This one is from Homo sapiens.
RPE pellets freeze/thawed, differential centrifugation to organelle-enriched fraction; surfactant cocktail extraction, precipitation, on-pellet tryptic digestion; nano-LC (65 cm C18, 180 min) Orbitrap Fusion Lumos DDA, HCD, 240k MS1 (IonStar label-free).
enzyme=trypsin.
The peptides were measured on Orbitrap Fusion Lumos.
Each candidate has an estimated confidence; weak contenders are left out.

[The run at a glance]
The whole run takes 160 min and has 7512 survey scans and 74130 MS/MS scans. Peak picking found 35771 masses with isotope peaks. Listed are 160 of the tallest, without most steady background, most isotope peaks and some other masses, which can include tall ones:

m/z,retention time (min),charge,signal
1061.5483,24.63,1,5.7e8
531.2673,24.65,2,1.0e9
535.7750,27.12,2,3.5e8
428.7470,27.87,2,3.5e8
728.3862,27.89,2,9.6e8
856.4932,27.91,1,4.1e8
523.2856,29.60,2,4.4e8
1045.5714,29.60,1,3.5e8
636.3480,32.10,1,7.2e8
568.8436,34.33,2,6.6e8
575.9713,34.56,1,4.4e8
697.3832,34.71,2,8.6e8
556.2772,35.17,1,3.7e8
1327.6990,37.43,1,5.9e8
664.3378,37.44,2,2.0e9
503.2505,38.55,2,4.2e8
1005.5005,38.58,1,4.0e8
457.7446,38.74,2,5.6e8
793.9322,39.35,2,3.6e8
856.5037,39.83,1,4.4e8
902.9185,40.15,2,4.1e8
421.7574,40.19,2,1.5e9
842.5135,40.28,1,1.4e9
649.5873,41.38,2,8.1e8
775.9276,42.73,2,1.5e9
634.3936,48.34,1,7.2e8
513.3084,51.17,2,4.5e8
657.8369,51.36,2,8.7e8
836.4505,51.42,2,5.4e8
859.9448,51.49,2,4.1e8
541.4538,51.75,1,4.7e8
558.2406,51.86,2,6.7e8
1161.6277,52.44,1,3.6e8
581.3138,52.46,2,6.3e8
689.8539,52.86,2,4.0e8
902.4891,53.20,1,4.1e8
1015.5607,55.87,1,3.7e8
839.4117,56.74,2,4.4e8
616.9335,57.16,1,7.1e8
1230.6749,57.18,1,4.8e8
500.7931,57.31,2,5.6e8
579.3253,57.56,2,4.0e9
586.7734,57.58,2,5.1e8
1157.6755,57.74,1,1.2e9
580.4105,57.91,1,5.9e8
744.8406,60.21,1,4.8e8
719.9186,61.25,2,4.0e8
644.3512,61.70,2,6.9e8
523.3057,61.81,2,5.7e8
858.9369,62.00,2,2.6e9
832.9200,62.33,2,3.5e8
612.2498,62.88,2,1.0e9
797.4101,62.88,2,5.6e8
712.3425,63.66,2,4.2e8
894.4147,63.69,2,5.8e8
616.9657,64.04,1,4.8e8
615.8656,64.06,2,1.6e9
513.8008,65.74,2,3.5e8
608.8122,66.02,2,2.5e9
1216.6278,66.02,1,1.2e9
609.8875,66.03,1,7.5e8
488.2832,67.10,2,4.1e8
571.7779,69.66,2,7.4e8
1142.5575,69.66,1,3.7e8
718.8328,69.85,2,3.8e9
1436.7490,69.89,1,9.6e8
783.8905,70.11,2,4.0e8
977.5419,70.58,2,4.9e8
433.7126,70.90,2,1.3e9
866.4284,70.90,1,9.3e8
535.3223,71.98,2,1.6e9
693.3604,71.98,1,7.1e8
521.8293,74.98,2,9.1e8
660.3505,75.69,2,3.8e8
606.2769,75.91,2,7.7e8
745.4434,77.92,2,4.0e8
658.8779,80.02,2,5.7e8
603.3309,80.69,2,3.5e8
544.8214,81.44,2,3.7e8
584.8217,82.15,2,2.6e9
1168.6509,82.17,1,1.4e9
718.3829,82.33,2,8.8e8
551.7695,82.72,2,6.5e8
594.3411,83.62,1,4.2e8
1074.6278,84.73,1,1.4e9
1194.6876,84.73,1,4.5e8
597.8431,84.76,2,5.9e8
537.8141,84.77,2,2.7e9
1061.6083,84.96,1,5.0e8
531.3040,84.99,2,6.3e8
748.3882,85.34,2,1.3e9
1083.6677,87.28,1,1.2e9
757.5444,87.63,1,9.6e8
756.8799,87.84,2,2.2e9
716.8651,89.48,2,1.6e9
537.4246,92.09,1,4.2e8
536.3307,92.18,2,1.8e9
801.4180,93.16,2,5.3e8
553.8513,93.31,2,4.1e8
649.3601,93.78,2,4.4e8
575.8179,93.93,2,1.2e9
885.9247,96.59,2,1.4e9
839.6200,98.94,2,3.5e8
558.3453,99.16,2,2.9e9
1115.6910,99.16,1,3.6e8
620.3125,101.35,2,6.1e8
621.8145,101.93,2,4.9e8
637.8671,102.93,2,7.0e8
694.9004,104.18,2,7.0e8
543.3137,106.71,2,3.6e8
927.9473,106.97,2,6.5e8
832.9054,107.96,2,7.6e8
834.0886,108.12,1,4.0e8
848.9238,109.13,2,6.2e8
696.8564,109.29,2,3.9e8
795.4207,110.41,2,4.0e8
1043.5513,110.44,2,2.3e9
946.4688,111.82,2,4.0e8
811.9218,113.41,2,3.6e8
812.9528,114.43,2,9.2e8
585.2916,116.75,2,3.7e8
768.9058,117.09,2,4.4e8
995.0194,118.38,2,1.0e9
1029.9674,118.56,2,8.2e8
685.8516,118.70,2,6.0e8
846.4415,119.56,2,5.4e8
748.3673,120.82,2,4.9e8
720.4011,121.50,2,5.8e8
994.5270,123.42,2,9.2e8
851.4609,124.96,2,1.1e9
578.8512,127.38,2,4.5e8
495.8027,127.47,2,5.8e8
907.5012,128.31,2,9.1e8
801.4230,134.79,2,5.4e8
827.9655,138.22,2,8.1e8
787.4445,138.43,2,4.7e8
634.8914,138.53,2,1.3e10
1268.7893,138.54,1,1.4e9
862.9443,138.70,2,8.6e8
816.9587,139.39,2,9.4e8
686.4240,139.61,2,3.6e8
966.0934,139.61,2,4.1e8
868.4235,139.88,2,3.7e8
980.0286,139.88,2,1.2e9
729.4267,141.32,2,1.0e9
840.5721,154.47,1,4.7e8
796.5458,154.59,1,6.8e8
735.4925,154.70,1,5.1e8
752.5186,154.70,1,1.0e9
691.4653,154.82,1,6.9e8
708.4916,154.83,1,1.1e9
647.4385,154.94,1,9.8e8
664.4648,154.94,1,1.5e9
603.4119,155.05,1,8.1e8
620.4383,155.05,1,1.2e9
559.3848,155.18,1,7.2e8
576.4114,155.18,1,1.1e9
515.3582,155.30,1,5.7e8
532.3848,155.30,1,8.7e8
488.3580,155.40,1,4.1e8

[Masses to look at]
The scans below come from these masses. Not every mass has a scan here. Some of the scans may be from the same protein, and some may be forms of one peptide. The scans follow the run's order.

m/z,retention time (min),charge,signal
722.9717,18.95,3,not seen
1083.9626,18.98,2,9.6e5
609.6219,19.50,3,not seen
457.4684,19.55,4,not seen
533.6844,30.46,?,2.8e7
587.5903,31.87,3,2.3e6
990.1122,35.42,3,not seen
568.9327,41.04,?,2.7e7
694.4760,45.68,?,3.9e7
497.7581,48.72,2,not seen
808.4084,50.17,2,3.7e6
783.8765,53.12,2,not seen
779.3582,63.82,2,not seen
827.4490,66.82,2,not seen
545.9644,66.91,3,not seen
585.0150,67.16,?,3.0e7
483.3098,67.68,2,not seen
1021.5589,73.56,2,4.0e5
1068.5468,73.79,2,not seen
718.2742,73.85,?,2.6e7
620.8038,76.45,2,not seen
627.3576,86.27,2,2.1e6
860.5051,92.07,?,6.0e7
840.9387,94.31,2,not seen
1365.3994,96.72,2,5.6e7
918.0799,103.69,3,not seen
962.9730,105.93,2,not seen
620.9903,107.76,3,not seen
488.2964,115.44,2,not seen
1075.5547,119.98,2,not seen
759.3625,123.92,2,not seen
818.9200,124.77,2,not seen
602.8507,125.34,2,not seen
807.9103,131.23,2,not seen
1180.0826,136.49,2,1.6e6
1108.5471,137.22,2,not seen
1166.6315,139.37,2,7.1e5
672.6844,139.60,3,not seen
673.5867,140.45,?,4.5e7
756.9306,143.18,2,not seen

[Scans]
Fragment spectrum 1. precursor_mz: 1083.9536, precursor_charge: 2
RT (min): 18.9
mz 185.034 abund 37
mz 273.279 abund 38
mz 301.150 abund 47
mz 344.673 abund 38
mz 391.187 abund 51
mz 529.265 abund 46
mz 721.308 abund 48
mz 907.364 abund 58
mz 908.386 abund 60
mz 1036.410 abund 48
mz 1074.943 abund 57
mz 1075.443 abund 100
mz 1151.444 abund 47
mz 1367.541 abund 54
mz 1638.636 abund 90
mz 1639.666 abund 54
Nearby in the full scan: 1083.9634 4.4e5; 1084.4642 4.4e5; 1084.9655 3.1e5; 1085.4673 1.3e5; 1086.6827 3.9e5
Proposed peptide: KGDVEGSQSQDEGEGSGESER
P(correct): 90%
Matched peaks:
y3: 391.187
y7: 721.308
y9: 907.364
y10: 1036.410
y11: 1151.444
y16: 1638.636
b3: 301.150
b5: 529.265
prec-H2O++: 1074.943
prec-NH3++: 1075.443

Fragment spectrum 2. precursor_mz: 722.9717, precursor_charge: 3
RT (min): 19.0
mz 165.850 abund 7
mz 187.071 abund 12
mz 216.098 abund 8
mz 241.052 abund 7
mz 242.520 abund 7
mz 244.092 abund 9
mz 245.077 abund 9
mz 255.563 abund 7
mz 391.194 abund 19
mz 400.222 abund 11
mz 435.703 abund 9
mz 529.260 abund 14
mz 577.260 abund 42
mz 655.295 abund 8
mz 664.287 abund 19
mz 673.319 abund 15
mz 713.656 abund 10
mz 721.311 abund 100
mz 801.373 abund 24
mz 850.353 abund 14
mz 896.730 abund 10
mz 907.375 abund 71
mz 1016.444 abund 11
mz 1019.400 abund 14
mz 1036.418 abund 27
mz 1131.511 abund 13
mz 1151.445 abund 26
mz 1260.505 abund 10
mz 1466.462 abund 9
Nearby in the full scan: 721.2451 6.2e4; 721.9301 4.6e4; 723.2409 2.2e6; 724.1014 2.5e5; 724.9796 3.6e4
The same neutral mass as scan 1, at another charge and at about the same time. Shared peaks include scan 1's b5, y3, y7, y9, y10 and y11.
Proposed peptide: KGDVEGSQSQDEGEGSGESER
P(correct): 99%
Matched peaks:
y3: 391.194
y5: 577.260
y6: 664.287
y7: 721.311
y8: 850.353
y9: 907.375
y10: 1036.418
y11: 1151.445
b4: 400.222
b5: 529.260
b7: 673.319
b8: 801.373
y10-NH3: 1019.400
b9-H2O++: 435.703
int(EG): 187.071
int(SQ): 216.098
int(QD): 244.092
int(DE): 245.077

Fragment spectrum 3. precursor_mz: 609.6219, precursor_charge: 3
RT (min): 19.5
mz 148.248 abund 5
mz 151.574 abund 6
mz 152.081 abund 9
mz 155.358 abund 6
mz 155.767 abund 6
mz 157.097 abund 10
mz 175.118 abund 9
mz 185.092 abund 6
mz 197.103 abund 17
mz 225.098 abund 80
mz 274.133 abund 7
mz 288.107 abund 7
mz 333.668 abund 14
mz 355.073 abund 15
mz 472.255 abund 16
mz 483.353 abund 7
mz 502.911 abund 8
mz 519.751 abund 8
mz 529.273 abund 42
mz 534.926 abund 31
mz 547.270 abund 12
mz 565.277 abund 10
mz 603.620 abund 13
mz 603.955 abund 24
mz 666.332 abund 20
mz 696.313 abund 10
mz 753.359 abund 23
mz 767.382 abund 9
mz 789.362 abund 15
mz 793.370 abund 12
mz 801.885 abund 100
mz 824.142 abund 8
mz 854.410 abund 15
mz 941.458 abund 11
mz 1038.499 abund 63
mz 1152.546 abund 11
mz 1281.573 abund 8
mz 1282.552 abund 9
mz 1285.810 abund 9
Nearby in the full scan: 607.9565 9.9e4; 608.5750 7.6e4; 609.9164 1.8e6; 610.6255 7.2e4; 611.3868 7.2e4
Proposed peptide: HSPPQQNPSSTHGPAER
P(correct): 99%
Matched peaks:
y1: 175.118
y4: 472.255
y5: 529.273
y6: 666.332
y6++: 333.668
y7: 767.382
y8: 854.410
y9: 941.458
y10: 1038.499
y10++: 519.751
y11: 1152.546
y14++: 753.359
y15++: 801.885
y15+++: 534.926
b2: 225.098
b5: 547.270
b5++: 274.133
b7: 789.362
y13-NH3++: 696.313
y15-NH3++: 793.370
b12-NH3: 1281.573
a2: 197.103
prec-H2O+++: 603.620
prec-NH3+++: 603.955
int(SP-CO): 157.097
int(SP): 185.092
int(PPQQN): 565.277

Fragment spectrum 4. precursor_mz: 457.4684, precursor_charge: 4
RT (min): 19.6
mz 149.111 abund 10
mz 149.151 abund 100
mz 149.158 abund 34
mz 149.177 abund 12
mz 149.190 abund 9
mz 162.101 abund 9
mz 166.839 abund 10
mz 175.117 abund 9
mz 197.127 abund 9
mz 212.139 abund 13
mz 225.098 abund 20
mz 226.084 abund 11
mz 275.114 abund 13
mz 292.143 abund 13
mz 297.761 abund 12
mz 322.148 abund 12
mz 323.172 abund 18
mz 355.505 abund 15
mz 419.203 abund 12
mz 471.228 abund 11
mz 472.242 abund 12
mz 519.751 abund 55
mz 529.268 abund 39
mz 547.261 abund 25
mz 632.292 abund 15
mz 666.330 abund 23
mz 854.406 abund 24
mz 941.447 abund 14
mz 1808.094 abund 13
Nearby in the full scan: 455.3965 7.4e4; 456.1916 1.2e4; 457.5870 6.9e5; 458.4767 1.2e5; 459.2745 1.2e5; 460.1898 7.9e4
The same neutral mass as scan 3, at another charge and at about the same time. Shared peaks include that scan's b2, b5, y1, y5, y6, y8, y9 and y10++.
Proposed peptide: HSPPQQNPSSTHGPAER
P(correct): 99%
Matched peaks:
y1: 175.117
y4: 472.242
y5: 529.268
y6: 666.330
y8: 854.406
y9: 941.447
y9++: 471.228
y10++: 519.751
b2: 225.098
b3: 322.148
b4: 419.203
b5: 547.261
y12-NH3++: 632.292
int(PPQ): 323.172

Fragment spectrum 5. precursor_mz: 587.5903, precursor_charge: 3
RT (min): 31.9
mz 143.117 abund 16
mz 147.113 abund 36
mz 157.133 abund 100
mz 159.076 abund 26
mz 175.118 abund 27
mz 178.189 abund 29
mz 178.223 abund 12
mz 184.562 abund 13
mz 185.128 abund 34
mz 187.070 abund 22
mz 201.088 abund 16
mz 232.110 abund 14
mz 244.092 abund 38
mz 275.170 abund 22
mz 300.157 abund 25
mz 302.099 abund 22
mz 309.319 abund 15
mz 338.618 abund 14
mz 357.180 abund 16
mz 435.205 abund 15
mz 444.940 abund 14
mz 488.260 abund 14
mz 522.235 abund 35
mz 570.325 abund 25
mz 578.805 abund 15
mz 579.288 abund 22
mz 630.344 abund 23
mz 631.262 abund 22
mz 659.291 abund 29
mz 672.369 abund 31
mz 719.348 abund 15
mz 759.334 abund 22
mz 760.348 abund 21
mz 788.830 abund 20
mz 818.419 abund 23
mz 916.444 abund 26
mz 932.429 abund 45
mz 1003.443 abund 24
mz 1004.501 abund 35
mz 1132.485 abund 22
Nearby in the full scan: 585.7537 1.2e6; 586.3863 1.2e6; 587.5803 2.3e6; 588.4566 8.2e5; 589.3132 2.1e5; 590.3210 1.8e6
Proposed peptide: ALDAEEEAC(+57.02)LHSC(+57.02)AGK
P(correct): 99%
Matched peaks:
y1: 147.113
y3: 275.170
y4: 435.205
y5: 522.235
y6: 659.291
y9: 1003.443
y10: 1132.485
y11++: 631.262
y14++: 788.830
b2: 185.128
b3: 300.157
a2: 157.133

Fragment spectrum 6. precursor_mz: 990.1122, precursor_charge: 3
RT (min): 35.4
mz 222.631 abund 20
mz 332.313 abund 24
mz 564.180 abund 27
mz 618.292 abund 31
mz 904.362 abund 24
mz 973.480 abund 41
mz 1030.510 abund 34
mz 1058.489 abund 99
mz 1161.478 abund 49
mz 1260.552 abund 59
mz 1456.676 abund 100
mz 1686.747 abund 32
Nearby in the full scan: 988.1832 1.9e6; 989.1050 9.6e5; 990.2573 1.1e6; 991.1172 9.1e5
Proposed peptide: FPDREENAVHSTEPVVQENGDEAGEGR
P(correct): 90%
Matched peaks:
y6: 618.292
y9: 904.362
y11: 1161.478
y12: 1260.552
y14: 1456.676
y16: 1686.747
b9: 1058.489

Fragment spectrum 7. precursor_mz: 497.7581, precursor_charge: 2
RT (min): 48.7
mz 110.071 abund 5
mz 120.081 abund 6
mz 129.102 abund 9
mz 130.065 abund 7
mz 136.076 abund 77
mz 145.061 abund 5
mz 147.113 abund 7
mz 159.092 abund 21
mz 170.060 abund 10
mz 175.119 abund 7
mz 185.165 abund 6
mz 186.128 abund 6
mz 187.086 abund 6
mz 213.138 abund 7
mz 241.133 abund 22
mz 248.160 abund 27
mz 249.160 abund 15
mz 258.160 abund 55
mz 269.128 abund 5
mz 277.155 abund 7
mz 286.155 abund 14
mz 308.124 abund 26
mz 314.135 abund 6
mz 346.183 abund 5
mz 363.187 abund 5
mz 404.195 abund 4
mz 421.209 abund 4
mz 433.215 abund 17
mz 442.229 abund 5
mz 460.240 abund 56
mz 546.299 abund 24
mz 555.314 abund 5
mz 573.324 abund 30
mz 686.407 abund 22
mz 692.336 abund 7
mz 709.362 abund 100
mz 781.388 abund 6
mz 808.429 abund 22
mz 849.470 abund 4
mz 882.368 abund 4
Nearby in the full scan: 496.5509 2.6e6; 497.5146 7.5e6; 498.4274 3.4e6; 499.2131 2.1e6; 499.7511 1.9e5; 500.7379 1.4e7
Proposed peptide: WVYLSGNR
P(correct): 99%
Matched peaks:
y1: 175.119
y3: 346.183
y4: 433.215
y5: 546.299
y6: 709.362
y7: 808.429
b2: 286.155
y6-NH3: 692.336
a2: 258.160
int(YL-CO): 249.160
int(YL): 277.155
immonium Y: 136.076
immonium W: 159.092
Probable co-eluting peptide: SGYLLPDTK [z=2] - b2 145.061, y1 147.113, y2 248.160, b3 308.124, y3 363.187, b4 421.209, y4 460.240, y5 573.324, y6 686.407, y7 849.470

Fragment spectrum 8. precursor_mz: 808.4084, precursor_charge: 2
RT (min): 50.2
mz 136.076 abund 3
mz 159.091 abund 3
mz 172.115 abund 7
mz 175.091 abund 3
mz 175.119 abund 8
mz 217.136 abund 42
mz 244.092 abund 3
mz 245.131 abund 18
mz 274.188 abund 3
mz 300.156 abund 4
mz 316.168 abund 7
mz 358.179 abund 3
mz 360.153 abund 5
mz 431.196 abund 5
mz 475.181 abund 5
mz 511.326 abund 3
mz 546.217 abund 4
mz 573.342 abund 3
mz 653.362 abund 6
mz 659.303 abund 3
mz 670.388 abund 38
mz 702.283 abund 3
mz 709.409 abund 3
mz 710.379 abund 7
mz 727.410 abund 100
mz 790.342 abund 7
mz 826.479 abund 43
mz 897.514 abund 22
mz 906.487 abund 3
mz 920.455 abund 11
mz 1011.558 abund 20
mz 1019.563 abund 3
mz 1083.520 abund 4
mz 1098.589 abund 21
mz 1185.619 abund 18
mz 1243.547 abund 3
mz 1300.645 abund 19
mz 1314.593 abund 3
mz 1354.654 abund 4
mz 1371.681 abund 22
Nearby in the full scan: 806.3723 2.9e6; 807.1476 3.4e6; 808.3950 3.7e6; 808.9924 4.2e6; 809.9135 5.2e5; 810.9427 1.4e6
Proposed peptide: MLADSSNAVGPPTTVR
P(correct): 99%
Matched peaks:
y1: 175.119
y2: 274.188
y6: 670.388
y7: 727.410
y8: 826.479
y9: 897.514
y10: 1011.558
y11: 1098.589
y12: 1185.619
y13: 1300.645
y14: 1371.681
b2: 245.131
b3: 316.168
b4: 431.196
b8: 790.342
y6-NH3: 653.362
y7-NH3: 710.379
y14-NH3: 1354.654
a2: 217.136
int(LAD): 300.156
int(SSNA): 360.153

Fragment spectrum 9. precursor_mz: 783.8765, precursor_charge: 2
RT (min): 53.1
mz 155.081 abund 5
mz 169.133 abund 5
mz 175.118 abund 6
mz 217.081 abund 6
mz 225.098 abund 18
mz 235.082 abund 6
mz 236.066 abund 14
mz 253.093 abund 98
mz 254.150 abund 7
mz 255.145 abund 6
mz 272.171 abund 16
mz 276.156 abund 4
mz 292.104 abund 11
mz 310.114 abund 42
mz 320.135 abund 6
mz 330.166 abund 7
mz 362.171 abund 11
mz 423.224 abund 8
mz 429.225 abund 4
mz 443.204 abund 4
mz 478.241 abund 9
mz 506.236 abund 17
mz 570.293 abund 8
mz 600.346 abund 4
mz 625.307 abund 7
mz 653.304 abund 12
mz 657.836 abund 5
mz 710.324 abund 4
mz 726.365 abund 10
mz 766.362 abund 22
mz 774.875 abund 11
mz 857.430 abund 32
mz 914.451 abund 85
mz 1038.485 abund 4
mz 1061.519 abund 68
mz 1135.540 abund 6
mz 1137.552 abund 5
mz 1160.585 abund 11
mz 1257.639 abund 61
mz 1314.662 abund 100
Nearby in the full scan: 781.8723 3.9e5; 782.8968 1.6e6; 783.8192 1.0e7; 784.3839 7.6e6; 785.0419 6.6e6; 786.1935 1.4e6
Proposed peptide: DHGPVFGPC(+57.02)SQLPR
P(correct): 99%
Matched peaks:
y1: 175.118
y2: 272.171
y5: 600.346
y7: 857.430
y8: 914.451
y9: 1061.519
y10: 1160.585
y11: 1257.639
y12: 1314.662
y12++: 657.836
y13++: 726.365
b2: 253.093
b3: 310.114
b5: 506.236
b6: 653.304
b7: 710.324
y2-NH3: 255.145
b2-H2O: 235.082
b3-H2O: 292.104
a2: 225.098
a5: 478.241
a6: 625.307
prec-H2O++: 774.875
int(GP): 155.081
int(GPV): 254.150

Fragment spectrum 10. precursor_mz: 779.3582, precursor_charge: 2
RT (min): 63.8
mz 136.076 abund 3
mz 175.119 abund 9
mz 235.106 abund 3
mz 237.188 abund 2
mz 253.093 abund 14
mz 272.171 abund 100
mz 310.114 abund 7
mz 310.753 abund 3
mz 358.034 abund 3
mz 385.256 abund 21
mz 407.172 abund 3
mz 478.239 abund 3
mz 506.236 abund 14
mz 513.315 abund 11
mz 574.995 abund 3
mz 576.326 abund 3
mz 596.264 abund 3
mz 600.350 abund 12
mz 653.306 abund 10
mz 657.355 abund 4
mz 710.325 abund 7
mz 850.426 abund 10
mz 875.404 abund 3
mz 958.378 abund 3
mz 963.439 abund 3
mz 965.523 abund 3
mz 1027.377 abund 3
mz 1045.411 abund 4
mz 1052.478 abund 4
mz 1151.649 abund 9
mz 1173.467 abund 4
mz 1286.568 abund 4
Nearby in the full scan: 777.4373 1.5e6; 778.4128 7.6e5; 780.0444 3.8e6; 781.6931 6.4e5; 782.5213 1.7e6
Compared with scan 9, the neutral mass is about 9.04 Da lighter. Recurring here: scan 9's b2, b3, b5, b6, b7, y1, y2 and y5. Shifted by that mass: that scan's y9 to 1052.478.
Proposed peptide: DHGPVFGPC(+47.98)SQLPR
P(correct): 90%
Matched peaks:
y1: 175.119
y2: 272.171
y3: 385.256
y4: 513.315
y5: 600.350
y9: 1052.478
b2: 253.093
b3: 310.114
b4: 407.172
b5: 506.236
b6: 653.306
b7: 710.325
b9: 958.378
b10: 1045.411
b11: 1173.467
b12: 1286.568
b10-H2O: 1027.377
a5: 478.239

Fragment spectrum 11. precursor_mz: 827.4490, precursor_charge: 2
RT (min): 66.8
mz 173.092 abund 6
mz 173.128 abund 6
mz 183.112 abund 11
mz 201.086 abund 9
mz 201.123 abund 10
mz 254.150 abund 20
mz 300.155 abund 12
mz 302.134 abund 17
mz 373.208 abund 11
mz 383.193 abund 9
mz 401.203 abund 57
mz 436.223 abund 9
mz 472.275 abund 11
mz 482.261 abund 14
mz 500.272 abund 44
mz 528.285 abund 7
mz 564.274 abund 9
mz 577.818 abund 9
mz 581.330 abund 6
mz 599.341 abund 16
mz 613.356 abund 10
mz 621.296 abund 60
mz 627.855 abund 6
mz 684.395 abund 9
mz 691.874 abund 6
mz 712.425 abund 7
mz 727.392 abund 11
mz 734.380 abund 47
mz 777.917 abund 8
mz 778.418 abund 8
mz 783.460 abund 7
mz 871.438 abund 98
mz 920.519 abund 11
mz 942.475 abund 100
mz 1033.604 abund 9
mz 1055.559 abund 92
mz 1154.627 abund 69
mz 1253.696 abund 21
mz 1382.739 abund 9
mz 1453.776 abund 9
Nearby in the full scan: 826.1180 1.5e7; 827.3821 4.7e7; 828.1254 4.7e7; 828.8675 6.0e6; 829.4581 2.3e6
Proposed peptide: VTAEVVLAHLGGGSTSR
P(correct): 99%
Matched peaks:
y6: 564.274
y7: 621.296
y8: 734.380
y9: 871.438
y9++: 436.223
y10: 942.475
y11: 1055.559
y11++: 528.285
y12: 1154.627
y12++: 577.818
y13: 1253.696
y14: 1382.739
y14++: 691.874
y15: 1453.776
y15++: 727.392
y16++: 777.917
b2: 201.123
b4: 401.203
b5: 500.272
b6: 599.341
b7: 712.425
b8: 783.460
b9: 920.519
b10: 1033.604
b2-H2O: 183.112
b3-H2O: 254.150
b4-H2O: 383.193
b5-H2O: 482.261
b6-H2O: 581.330
a2: 173.128
a4: 373.208
a5: 472.275
int(TA): 173.092
int(AE): 201.086
int(AEV): 300.155
int(TAE): 302.134
y16++ iso1: 778.418

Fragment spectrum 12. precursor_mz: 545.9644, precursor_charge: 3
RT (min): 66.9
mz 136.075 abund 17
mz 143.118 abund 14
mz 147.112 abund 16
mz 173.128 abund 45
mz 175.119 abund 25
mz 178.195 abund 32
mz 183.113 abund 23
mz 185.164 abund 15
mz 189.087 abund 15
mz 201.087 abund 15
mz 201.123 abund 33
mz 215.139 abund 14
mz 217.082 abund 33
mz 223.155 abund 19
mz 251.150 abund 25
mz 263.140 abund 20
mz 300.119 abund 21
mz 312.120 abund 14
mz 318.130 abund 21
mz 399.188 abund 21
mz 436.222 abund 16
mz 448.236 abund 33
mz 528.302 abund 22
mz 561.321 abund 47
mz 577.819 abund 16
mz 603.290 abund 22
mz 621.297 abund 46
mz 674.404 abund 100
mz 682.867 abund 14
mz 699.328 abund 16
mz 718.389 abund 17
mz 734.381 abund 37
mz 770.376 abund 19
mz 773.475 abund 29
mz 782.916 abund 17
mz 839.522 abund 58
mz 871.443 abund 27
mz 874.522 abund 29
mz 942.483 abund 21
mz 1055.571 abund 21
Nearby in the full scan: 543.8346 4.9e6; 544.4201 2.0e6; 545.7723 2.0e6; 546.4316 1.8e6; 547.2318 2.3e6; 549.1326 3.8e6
Against scan 11, this peptide measures about 18.01 Da lighter. Recurring here: that scan's b2, y7, y8, y9, y9++, y10, y11 and y12++. Shifted by that mass, divided by the ion's charge: scan 11's y14++ to 682.867, y15++ to 718.389.
Proposed peptide: VTAE(-18.01)VVLAHLGGGSTSR
P(correct): 85%
Matched peaks:
y1: 175.119
y7: 621.297
y8: 734.381
y9: 871.443
y9++: 436.222
y10: 942.483
y11: 1055.571
y12++: 577.819
y14++: 682.867
y15++: 718.389
b2: 201.123
y7-H2O: 603.290
b2-H2O: 183.113
a2: 173.128

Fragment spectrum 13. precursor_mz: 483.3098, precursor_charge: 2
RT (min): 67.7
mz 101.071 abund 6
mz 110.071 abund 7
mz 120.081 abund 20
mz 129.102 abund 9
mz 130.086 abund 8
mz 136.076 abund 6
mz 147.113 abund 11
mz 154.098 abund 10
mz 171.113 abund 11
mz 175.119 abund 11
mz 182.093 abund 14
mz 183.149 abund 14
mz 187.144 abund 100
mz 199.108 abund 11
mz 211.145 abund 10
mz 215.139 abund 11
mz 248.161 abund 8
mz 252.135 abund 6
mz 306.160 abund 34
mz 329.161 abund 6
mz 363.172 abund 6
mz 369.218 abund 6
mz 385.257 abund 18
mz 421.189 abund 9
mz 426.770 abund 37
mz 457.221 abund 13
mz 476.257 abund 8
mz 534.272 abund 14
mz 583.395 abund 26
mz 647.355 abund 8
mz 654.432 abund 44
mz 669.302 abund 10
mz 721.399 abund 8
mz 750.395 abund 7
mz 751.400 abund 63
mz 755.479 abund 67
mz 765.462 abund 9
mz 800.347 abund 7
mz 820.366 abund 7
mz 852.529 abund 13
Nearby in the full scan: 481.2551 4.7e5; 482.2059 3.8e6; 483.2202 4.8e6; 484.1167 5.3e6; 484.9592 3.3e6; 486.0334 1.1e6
Proposed peptide: LPTAVVPLR
P(correct): 99%
Matched peaks:
y1: 175.119
y3: 385.257
y5: 583.395
y6: 654.432
y7: 755.479
y8: 852.529
y8++: 426.770
b2: 211.145
a2: 183.149

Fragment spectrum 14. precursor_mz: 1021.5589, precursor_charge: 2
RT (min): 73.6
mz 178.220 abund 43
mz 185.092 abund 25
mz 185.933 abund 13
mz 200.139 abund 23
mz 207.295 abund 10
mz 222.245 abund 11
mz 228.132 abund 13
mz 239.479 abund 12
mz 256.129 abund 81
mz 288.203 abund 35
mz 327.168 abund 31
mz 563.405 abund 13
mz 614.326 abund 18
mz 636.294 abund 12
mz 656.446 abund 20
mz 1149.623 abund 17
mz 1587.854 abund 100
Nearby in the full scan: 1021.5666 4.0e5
Proposed peptide: (+42.01)-AAAAKPNNLSLVVHGPGDLR
P(correct): 90%
Matched peaks:
y2: 288.203
y6: 614.326
y15: 1587.854
b2: 185.092
b3: 256.129
b4: 327.168
a3: 228.132
int(AK): 200.139

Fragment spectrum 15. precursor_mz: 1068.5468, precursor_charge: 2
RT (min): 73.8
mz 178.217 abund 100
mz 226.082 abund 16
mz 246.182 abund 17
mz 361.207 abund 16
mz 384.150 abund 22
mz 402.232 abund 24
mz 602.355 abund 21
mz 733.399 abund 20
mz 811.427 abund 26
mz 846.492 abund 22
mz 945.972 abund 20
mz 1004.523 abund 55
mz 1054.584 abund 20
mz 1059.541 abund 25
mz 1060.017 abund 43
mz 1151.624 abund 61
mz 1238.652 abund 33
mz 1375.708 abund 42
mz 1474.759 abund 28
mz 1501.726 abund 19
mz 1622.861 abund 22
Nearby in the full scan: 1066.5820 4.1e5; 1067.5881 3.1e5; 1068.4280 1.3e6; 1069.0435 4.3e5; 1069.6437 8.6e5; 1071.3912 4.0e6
Proposed peptide: ENASIFVHSPHALMLQDVK
P(correct): 99%
Matched peaks:
y2: 246.182
y3: 361.207
y5: 602.355
y6: 733.399
y7: 846.492
y9: 1054.584
y10: 1151.624
y11: 1238.652
y12: 1375.708
y13: 1474.759
y14++: 811.427
b17++: 945.972
b2-H2O: 226.082
b4-H2O: 384.150
prec-H2O++: 1059.541
prec-NH3++: 1060.017

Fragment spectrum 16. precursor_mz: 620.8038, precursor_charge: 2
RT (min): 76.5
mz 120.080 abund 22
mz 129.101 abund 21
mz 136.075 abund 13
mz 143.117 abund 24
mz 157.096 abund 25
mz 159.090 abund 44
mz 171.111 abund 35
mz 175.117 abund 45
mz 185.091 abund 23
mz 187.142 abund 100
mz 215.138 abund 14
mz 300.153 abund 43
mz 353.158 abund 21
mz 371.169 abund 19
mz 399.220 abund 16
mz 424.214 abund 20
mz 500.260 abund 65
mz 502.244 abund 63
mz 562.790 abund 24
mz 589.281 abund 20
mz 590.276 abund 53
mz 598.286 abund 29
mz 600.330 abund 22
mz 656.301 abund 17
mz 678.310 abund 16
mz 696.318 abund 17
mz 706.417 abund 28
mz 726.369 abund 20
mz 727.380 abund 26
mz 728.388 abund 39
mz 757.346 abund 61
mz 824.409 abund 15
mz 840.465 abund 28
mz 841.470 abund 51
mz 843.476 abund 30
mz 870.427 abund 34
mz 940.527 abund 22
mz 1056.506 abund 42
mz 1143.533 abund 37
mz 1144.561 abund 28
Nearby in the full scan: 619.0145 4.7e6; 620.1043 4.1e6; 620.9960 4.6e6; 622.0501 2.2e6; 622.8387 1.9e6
Proposed peptide: PSWITTMYGGK
P(correct): 99%
Matched peaks:
y4: 424.214
y6: 656.301
y7: 757.346
y8: 870.427
y9: 1056.506
y10: 1143.533
b2: 185.091
b3: 371.169
y1-H2O: 129.101
b3-H2O: 353.158
a2: 157.096
immonium Y: 136.075
immonium W: 159.090

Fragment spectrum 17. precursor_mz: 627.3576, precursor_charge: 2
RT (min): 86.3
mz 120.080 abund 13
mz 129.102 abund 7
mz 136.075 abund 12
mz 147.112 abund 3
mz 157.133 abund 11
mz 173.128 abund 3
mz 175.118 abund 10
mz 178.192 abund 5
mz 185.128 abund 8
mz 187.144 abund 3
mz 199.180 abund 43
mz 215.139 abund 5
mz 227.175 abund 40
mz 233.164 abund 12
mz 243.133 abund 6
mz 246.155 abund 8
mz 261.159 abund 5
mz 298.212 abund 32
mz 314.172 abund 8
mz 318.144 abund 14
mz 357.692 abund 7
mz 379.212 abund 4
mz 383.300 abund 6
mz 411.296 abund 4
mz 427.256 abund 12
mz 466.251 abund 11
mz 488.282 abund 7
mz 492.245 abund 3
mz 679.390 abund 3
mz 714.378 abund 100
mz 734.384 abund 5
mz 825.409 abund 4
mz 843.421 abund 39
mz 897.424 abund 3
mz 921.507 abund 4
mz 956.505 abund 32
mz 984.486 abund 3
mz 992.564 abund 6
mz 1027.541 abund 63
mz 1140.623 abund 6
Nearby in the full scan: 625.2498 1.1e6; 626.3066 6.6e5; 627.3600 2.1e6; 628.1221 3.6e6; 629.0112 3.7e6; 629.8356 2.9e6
Proposed peptide: LLALEPELEAR
P(correct): 99%
Matched peaks:
y1: 175.118
y2: 246.155
y4: 488.282
y6: 714.378
y6++: 357.692
y7: 843.421
y8: 956.505
y9: 1027.541
y10: 1140.623
b2: 227.175
b3: 298.212
b4: 411.296
y7-H2O: 825.409
a2: 199.180
a4: 383.300
int(LA-CO): 157.133
int(LA): 185.128
int(LE-CO): 215.139
int(LE): 243.133
int(ALE): 314.172
int(LALE): 427.256

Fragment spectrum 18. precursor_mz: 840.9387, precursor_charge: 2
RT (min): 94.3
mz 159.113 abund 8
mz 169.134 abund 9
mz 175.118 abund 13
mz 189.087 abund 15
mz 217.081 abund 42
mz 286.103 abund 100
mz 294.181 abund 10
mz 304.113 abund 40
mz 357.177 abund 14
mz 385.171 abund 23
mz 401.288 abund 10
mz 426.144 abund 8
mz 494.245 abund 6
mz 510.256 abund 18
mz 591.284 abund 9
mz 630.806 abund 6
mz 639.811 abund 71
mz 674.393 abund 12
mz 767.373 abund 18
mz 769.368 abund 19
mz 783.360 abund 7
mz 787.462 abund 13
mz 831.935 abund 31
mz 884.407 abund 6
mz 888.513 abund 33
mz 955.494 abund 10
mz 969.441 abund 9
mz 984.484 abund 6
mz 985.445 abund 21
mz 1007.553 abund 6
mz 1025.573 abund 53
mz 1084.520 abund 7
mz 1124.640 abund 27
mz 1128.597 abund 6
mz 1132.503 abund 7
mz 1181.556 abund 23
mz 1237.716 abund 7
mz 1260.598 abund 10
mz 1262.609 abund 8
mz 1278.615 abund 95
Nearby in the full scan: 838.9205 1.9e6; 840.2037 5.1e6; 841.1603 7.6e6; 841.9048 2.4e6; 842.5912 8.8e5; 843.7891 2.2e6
Proposed peptide: EGPC(+57.02)LVHTITGDLLR
P(correct): 99%
Matched peaks:
y1: 175.118
y3: 401.288
y6: 674.393
y7: 787.462
y8: 888.513
y9: 1025.573
y10: 1124.640
y11: 1237.716
y9-H2O: 1007.553
b4-H2O: 426.144
prec-H2O++: 831.935

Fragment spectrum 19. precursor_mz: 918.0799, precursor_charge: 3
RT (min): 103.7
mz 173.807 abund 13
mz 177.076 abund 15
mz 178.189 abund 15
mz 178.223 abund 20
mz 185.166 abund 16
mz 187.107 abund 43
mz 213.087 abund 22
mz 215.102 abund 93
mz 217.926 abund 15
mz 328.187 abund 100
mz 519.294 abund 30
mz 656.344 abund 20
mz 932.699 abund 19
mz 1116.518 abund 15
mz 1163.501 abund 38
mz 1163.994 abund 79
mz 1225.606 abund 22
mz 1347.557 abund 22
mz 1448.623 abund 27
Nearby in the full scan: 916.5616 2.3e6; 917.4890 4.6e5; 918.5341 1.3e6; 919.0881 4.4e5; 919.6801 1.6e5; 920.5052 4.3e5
Proposed peptide: DVLVPDYGMSNLTAC(+57.02)NWC(+57.02)HGTSVR
P(correct): 90%
Matched peaks:
y5: 519.294
y6: 656.344
y9: 1116.518
y11: 1347.557
y12: 1448.623
y20++: 1163.501
b2: 215.102
b3: 328.187
a2: 187.107
int(PD): 213.087
y20++ iso1: 1163.994

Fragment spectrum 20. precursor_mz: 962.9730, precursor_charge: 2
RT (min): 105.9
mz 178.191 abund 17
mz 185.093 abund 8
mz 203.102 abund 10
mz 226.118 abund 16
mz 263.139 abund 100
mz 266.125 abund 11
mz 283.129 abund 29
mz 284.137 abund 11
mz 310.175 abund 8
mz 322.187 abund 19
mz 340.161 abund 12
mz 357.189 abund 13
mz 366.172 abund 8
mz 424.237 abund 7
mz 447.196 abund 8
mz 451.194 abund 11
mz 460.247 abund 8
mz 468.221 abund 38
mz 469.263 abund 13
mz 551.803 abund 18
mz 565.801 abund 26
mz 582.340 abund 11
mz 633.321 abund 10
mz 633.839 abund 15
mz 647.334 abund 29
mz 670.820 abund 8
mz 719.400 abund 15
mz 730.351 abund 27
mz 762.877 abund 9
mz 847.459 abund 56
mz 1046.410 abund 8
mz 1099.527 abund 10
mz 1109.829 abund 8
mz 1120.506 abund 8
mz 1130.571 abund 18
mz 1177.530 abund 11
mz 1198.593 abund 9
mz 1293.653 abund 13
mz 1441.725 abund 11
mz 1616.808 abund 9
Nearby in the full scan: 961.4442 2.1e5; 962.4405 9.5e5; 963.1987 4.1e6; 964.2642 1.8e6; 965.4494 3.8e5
Proposed peptide: AIHFIHQPWYFTTTY
P(correct): 99%
Matched peaks:
y2: 283.129
b3: 322.187
b4: 469.263
b5: 582.340
b6: 719.400
b7: 847.459
b7++: 424.237
b9++: 565.801
b10: 1293.653
b10++: 647.334
y3-H2O: 366.172
b12-NH3++: 762.877

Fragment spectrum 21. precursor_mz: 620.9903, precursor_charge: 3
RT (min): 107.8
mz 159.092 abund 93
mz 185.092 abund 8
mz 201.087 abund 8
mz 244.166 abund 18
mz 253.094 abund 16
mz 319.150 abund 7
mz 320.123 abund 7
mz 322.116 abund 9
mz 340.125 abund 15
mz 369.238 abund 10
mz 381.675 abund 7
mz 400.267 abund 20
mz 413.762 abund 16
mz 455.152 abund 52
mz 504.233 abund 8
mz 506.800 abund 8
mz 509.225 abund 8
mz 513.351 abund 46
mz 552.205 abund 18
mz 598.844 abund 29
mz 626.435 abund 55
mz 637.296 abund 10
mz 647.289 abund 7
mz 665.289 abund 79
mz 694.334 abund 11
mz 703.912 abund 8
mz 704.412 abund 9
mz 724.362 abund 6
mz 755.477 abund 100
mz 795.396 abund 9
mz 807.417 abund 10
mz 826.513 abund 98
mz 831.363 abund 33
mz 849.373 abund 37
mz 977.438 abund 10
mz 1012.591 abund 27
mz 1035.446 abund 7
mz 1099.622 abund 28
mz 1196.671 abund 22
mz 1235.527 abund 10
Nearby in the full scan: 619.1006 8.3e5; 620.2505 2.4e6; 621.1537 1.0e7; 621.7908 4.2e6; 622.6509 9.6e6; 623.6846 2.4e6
Proposed peptide: DSHDPLPSWAELLRPK
P(correct): 99%
Matched peaks:
y2: 244.166
y3: 400.267
y4: 513.351
y5: 626.435
y6: 755.477
y7: 826.513
y7++: 413.762
y8: 1012.591
y8++: 506.800
y9: 1099.622
y10: 1196.671
y10++: 598.844
y12++: 703.912
b3: 340.125
b4: 455.152
b5: 552.205
b6: 665.289
b7++: 381.675
b8: 849.373
b9: 1035.446
b11: 1235.527
y6-H2O++: 369.238
b3-H2O: 322.116
b8-H2O: 831.363
b9-H2O++: 509.225
a6: 637.296
int(PS): 185.092
int(AE): 201.087
int(HD): 253.094
immonium W: 159.092
y12++ iso1: 704.412

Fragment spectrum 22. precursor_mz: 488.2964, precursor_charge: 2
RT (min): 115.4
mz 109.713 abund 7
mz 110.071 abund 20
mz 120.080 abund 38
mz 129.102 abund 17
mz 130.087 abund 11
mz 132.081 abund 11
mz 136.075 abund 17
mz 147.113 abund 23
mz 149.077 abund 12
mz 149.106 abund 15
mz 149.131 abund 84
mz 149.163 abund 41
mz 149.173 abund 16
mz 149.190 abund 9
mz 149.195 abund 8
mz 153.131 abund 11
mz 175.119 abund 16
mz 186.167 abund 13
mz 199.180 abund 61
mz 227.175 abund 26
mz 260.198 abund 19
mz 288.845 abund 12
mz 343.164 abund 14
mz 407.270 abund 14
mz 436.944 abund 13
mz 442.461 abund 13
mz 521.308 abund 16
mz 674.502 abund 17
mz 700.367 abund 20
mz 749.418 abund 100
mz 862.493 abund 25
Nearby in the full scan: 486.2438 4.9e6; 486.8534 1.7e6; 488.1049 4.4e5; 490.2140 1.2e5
Proposed peptide: LLLDNFLK
P(correct): 99%
Matched peaks:
y1: 147.113
y2: 260.198
y4: 521.308
y6: 749.418
b2: 227.175
y1-H2O: 129.102
y1-NH3: 130.087
a2: 199.180
immonium F: 120.080

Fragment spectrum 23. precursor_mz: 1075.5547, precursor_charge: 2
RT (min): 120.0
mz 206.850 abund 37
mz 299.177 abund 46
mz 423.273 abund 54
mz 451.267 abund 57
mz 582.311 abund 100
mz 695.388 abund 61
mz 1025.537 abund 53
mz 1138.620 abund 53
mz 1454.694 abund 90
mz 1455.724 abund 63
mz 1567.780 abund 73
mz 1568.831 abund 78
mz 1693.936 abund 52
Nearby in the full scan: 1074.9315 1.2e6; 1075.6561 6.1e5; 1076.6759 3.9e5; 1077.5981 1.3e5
Proposed peptide: SLLHMISNDIGQLAC(+57.02)LHAR as its M+1 isotope
P(correct): 90%
Matched peaks:
y9: 1025.537
y10: 1138.620
y13: 1454.694
y14: 1567.780
b4: 451.267
b5: 582.311
b6: 695.388
a4: 423.273

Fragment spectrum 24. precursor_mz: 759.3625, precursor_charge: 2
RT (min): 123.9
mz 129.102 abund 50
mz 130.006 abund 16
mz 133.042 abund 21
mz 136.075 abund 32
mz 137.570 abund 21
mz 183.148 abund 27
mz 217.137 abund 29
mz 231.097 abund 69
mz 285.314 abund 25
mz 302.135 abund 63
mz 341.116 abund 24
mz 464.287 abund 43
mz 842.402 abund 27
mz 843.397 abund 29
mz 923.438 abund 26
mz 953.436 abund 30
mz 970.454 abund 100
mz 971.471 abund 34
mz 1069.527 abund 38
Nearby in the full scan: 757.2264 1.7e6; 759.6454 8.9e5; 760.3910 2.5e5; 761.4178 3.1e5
Proposed peptide: TEAFVQFMQNFR
P(correct): 90%
Matched peaks:
y6: 842.402
y7: 970.454
y8: 1069.527
b2: 231.097
b3: 302.135
y7-NH3: 953.436
y6 iso1: 843.397

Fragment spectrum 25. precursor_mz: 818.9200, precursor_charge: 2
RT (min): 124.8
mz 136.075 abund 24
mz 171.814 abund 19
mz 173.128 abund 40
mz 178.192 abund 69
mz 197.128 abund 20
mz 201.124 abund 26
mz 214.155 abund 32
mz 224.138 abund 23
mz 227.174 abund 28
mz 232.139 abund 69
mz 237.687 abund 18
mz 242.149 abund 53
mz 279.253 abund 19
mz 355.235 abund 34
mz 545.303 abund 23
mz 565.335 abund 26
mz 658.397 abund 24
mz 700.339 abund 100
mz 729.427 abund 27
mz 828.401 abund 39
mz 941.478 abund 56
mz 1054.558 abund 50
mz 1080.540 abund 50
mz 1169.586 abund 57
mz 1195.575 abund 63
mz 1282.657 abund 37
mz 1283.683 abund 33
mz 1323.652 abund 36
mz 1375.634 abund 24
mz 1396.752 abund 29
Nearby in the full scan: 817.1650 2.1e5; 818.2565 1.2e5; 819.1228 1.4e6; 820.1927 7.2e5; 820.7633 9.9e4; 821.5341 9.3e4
Proposed peptide: SLIQDGYMALLEQR
P(correct): 99%
Matched peaks:
y4: 545.303
y5: 658.397
y6: 729.427
y9: 1080.540
y10: 1195.575
y11: 1323.652
b2: 201.124
a2: 173.128
int(LIQ): 355.235
immonium Y: 136.075

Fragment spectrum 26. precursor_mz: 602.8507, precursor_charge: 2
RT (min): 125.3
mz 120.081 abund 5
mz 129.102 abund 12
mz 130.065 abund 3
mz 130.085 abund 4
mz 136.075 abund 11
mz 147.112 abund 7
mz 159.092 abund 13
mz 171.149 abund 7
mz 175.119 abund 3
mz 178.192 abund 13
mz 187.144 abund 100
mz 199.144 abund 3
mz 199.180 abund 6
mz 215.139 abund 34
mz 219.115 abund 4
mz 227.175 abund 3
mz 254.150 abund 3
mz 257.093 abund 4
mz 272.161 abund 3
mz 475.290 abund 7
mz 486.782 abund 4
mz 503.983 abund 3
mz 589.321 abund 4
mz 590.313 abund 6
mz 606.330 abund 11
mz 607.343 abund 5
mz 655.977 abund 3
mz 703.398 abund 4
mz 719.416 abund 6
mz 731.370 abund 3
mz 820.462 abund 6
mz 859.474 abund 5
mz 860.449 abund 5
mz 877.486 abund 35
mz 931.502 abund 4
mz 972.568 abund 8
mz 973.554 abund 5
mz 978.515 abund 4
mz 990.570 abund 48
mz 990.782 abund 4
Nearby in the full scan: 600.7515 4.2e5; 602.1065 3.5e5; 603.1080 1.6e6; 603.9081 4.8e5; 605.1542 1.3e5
Proposed peptide: TILGTIMNTIK
P(correct): 99%
Matched peaks:
y1: 147.112
y4: 475.290
y5: 606.330
y6: 719.416
y7: 820.462
y8: 877.486
y9: 990.570
b2: 215.139
y1-H2O: 129.102
y1-NH3: 130.085
y8-H2O: 859.474
y9-H2O: 972.568
y9-H2O++: 486.782
a2: 187.144
int(IL-CO): 199.180
int(IL): 227.175
int(LGT-H2O): 254.150
int(LGT): 272.161

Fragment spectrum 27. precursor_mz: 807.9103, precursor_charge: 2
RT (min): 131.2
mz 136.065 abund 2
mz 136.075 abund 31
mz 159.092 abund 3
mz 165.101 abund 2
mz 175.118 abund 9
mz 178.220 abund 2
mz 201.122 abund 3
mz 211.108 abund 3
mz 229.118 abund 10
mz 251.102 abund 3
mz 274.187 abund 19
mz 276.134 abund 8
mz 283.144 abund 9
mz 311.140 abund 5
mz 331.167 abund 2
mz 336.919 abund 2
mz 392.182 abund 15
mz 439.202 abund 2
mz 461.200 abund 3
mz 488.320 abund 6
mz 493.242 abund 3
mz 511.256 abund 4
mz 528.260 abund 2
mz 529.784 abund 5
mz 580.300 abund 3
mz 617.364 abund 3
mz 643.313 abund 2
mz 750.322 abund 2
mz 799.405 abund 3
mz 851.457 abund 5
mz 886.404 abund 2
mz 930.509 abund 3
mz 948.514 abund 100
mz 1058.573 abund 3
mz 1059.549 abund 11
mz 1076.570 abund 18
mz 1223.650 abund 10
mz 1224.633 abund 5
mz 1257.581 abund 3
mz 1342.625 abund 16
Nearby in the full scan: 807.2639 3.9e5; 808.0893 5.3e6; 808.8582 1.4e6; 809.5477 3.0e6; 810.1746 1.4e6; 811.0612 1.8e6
Proposed peptide: LDYFQPSFESLIR
P(correct): 99%
Matched peaks:
y1: 175.118
y4: 488.320
y5: 617.364
y7: 851.457
y8: 948.514
y9: 1076.570
y10: 1223.650
b2: 229.118
b3: 392.182
y8-H2O: 930.509
y9-H2O: 1058.573
y9-NH3: 1059.549
y9-H2O++: 529.784
b2-H2O: 211.108
a2: 201.122
prec-NH3++: 799.405
int(FQ): 276.134
int(YF-CO): 283.144
int(YF): 311.140
int(PSFE): 461.200
immonium Y: 136.075

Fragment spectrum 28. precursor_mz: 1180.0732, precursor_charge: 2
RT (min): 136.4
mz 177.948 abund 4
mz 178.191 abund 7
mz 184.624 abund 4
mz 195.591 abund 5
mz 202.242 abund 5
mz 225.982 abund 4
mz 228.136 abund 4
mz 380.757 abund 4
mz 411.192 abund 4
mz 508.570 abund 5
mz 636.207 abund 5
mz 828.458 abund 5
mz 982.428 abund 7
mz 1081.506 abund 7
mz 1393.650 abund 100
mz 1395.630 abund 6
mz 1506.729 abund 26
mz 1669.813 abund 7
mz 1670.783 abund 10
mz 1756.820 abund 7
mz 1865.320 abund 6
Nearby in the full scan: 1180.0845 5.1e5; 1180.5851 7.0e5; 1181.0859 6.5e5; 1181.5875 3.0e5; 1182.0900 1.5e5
Proposed peptide: VLMASTSYLPSQVTEMFNQGR
P(correct): 90%
Matched peaks:
y8: 982.428
y9: 1081.506
y12: 1393.650
y13: 1506.729
y14: 1669.813
y15: 1756.820
int(QV): 228.136

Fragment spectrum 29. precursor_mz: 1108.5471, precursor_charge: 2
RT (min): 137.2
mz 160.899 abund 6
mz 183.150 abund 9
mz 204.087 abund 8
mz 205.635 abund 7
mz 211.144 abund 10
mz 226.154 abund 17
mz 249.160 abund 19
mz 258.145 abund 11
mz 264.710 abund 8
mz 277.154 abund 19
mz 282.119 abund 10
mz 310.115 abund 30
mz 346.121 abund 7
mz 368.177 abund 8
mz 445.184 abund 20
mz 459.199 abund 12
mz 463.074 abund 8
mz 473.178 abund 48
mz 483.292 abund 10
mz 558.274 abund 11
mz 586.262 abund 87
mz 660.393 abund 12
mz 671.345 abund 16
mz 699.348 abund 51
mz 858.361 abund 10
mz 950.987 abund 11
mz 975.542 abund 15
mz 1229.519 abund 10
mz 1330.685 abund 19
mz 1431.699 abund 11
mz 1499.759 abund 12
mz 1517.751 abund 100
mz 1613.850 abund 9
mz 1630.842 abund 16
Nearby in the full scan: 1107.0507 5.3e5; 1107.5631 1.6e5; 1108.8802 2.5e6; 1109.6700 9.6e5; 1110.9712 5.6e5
Proposed peptide: N(+0.98)GHYIIPQMADSLDLSELAK
P(correct): 85%
Matched peaks:
y6: 660.393
y9: 975.542
y14: 1517.751
y15: 1630.842
b3: 310.115
b4: 473.178
b5: 586.262
b6: 699.348
a3: 282.119
a4: 445.184
int(IP-CO): 183.150
int(IP): 211.144
int(YI-CO): 249.160
int(YI): 277.154

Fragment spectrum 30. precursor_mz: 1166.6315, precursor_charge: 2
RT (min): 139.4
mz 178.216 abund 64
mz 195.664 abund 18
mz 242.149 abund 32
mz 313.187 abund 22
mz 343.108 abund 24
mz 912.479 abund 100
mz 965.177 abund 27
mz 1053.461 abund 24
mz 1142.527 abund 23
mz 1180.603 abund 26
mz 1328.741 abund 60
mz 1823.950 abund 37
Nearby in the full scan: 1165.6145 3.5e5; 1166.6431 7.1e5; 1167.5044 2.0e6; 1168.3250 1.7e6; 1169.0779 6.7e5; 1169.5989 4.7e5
Proposed peptide: LQAPVPPDSVPSLQNMGLLLDK
P(correct): 60%
Matched peaks:
y17: 1823.950
y17++: 912.479
b2: 242.149
b3: 313.187

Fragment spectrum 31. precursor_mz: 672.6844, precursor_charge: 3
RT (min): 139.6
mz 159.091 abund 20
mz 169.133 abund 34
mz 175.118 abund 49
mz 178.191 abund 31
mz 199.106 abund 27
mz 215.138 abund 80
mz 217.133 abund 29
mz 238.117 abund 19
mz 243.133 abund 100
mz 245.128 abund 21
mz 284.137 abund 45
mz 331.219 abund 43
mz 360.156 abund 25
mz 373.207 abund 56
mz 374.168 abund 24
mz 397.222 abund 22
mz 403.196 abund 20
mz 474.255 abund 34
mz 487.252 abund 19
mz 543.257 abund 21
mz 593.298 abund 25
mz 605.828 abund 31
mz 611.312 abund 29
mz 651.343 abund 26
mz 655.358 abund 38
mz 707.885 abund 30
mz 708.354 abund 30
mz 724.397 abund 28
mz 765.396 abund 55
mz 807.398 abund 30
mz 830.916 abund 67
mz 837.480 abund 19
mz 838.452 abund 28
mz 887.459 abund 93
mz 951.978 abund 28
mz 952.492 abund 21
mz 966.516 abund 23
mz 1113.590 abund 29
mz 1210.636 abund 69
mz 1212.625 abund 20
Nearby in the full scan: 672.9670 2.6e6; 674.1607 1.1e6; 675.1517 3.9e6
Proposed peptide: LELMDIIAENVLSEDRR
P(correct): 99%
Matched peaks:
y1: 175.118
y2: 331.219
y11++: 651.343
y12++: 707.885
y13++: 765.396
y14++: 830.916
y15++: 887.459
y16++: 951.978
b2: 243.133
b4: 487.252
a2: 215.138
int(LM): 245.128
int(LMD): 360.156

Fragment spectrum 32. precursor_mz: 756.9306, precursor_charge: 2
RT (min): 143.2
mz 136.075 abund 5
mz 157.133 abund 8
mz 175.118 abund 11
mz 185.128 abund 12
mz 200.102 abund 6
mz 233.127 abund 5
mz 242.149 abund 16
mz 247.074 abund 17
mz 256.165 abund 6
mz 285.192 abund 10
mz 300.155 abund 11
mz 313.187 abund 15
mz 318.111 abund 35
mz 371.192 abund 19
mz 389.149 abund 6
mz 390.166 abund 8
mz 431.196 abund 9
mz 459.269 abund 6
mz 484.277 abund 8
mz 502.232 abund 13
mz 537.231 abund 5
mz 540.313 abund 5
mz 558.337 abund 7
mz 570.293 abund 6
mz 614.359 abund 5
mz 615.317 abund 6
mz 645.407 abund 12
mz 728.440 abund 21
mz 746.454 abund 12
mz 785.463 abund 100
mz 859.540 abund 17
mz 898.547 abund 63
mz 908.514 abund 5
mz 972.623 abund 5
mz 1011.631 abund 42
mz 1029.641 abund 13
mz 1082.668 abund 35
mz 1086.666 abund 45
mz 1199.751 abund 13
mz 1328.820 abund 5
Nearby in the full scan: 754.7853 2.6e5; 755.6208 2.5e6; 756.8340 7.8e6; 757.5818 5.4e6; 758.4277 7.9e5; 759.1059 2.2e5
Proposed peptide: MDALALLGGLVNVAR
P(correct): 99%
Matched peaks:
y1: 175.118
y4: 459.269
y5: 558.337
y7: 728.440
y8: 785.463
y9: 898.547
y10: 1011.631
y11: 1082.668
b2: 247.074
b3: 318.111
b4: 431.196
b5: 502.232
b6: 615.317
int(AL-CO): 157.133
int(AL): 185.128
int(ALA): 256.165
int(DAL): 300.155
int(VNV): 313.187
int(DALA): 371.192

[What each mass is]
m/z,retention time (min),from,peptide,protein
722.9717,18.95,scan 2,KGDVEGSQSQDEGEGSGESER,SMC3
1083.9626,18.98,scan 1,KGDVEGSQSQDEGEGSGESER,SMC3
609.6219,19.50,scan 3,HSPPQQNPSSTHGPAER,SMPD2
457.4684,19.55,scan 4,HSPPQQNPSSTHGPAER,SMPD2
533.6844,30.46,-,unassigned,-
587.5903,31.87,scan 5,ALDAEEEAC(+57.02)LHSC(+57.02)AGK,TIMM10B
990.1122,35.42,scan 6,FPDREENAVHSTEPVVQENGDEAGEGR,HDLBP
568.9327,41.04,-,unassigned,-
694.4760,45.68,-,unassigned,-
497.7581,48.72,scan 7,WVYLSGNR,CHADL
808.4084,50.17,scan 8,MLADSSNAVGPPTTVR,SULF1
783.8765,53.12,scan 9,DHGPVFGPC(+57.02)SQLPR,RLBP1
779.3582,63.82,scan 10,DHGPVFGPC(+47.98)SQLPR,RLBP1
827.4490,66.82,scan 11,VTAEVVLAHLGGGSTSR,RPN1
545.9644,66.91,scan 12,VTAE(-18.01)VVLAHLGGGSTSR,RPN1
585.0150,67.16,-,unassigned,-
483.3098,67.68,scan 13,LPTAVVPLR,LNPEP
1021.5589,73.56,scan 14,(+42.01)-AAAAKPNNLSLVVHGPGDLR,SORD
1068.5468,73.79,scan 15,ENASIFVHSPHALMLQDVK,NBEA
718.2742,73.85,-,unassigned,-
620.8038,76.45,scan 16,PSWITTMYGGK,PRCP
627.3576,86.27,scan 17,LLALEPELEAR,RPN1
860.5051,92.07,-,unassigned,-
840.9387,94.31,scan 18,EGPC(+57.02)LVHTITGDLLR,NBEA
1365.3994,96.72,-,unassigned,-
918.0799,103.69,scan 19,DVLVPDYGMSNLTAC(+57.02)NWC(+57.02)HGTSVR,VCPIP1
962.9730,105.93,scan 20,AIHFIHQPWYFTTTY,RLBP1
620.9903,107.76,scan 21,DSHDPLPSWAELLRPK,PBXIP1
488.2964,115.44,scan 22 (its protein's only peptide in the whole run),LLLDNFLK,KIF21B (rests on one peptide)
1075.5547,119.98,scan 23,SLLHMISNDIGQLAC(+57.02)LHAR as its M+1 isotope,PANK4
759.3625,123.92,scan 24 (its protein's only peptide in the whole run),TEAFVQFMQNFR,CSGALNACT2 (rests on one peptide)
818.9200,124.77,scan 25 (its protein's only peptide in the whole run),SLIQDGYMALLEQR,TTC3 (rests on one peptide)
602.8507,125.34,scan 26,TILGTIMNTIK,FKBP15
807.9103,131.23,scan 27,LDYFQPSFESLIR,BIN3
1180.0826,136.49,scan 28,VLMASTSYLPSQVTEMFNQGR,WIPI2
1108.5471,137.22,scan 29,N(+0.98)GHYIIPQMADSLDLSELAK,GIT1
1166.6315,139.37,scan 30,LQAPVPPDSVPSLQNMGLLLDK (uncertain),"PBXIP1, if the peptide is right"
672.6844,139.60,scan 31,LELMDIIAENVLSEDRR,VPS33A
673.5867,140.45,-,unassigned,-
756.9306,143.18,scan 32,MDALALLGGLVNVAR,PAQR4

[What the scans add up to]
- Scans 9, 10 and 20: 2 peptides of Retinaldehyde-binding protein 1 (RLBP1, P12271). These scans cover residues 29-42 and 237-251 of its 317 residues.
- Scans 11, 12 and 17: 2 peptides of Dolichyl-diphosphooligosaccharide--protein glycosyltransferase subunit 1 (RPN1, P04843). These scans cover residues 49-65 and 70-80 of its 607 residues.
- Scans 15 and 18: 2 peptides of Neurobeachin (NBEA, Q8NFP9). These scans cover residues 464-482 and 2801-2815 of its 2946 residues.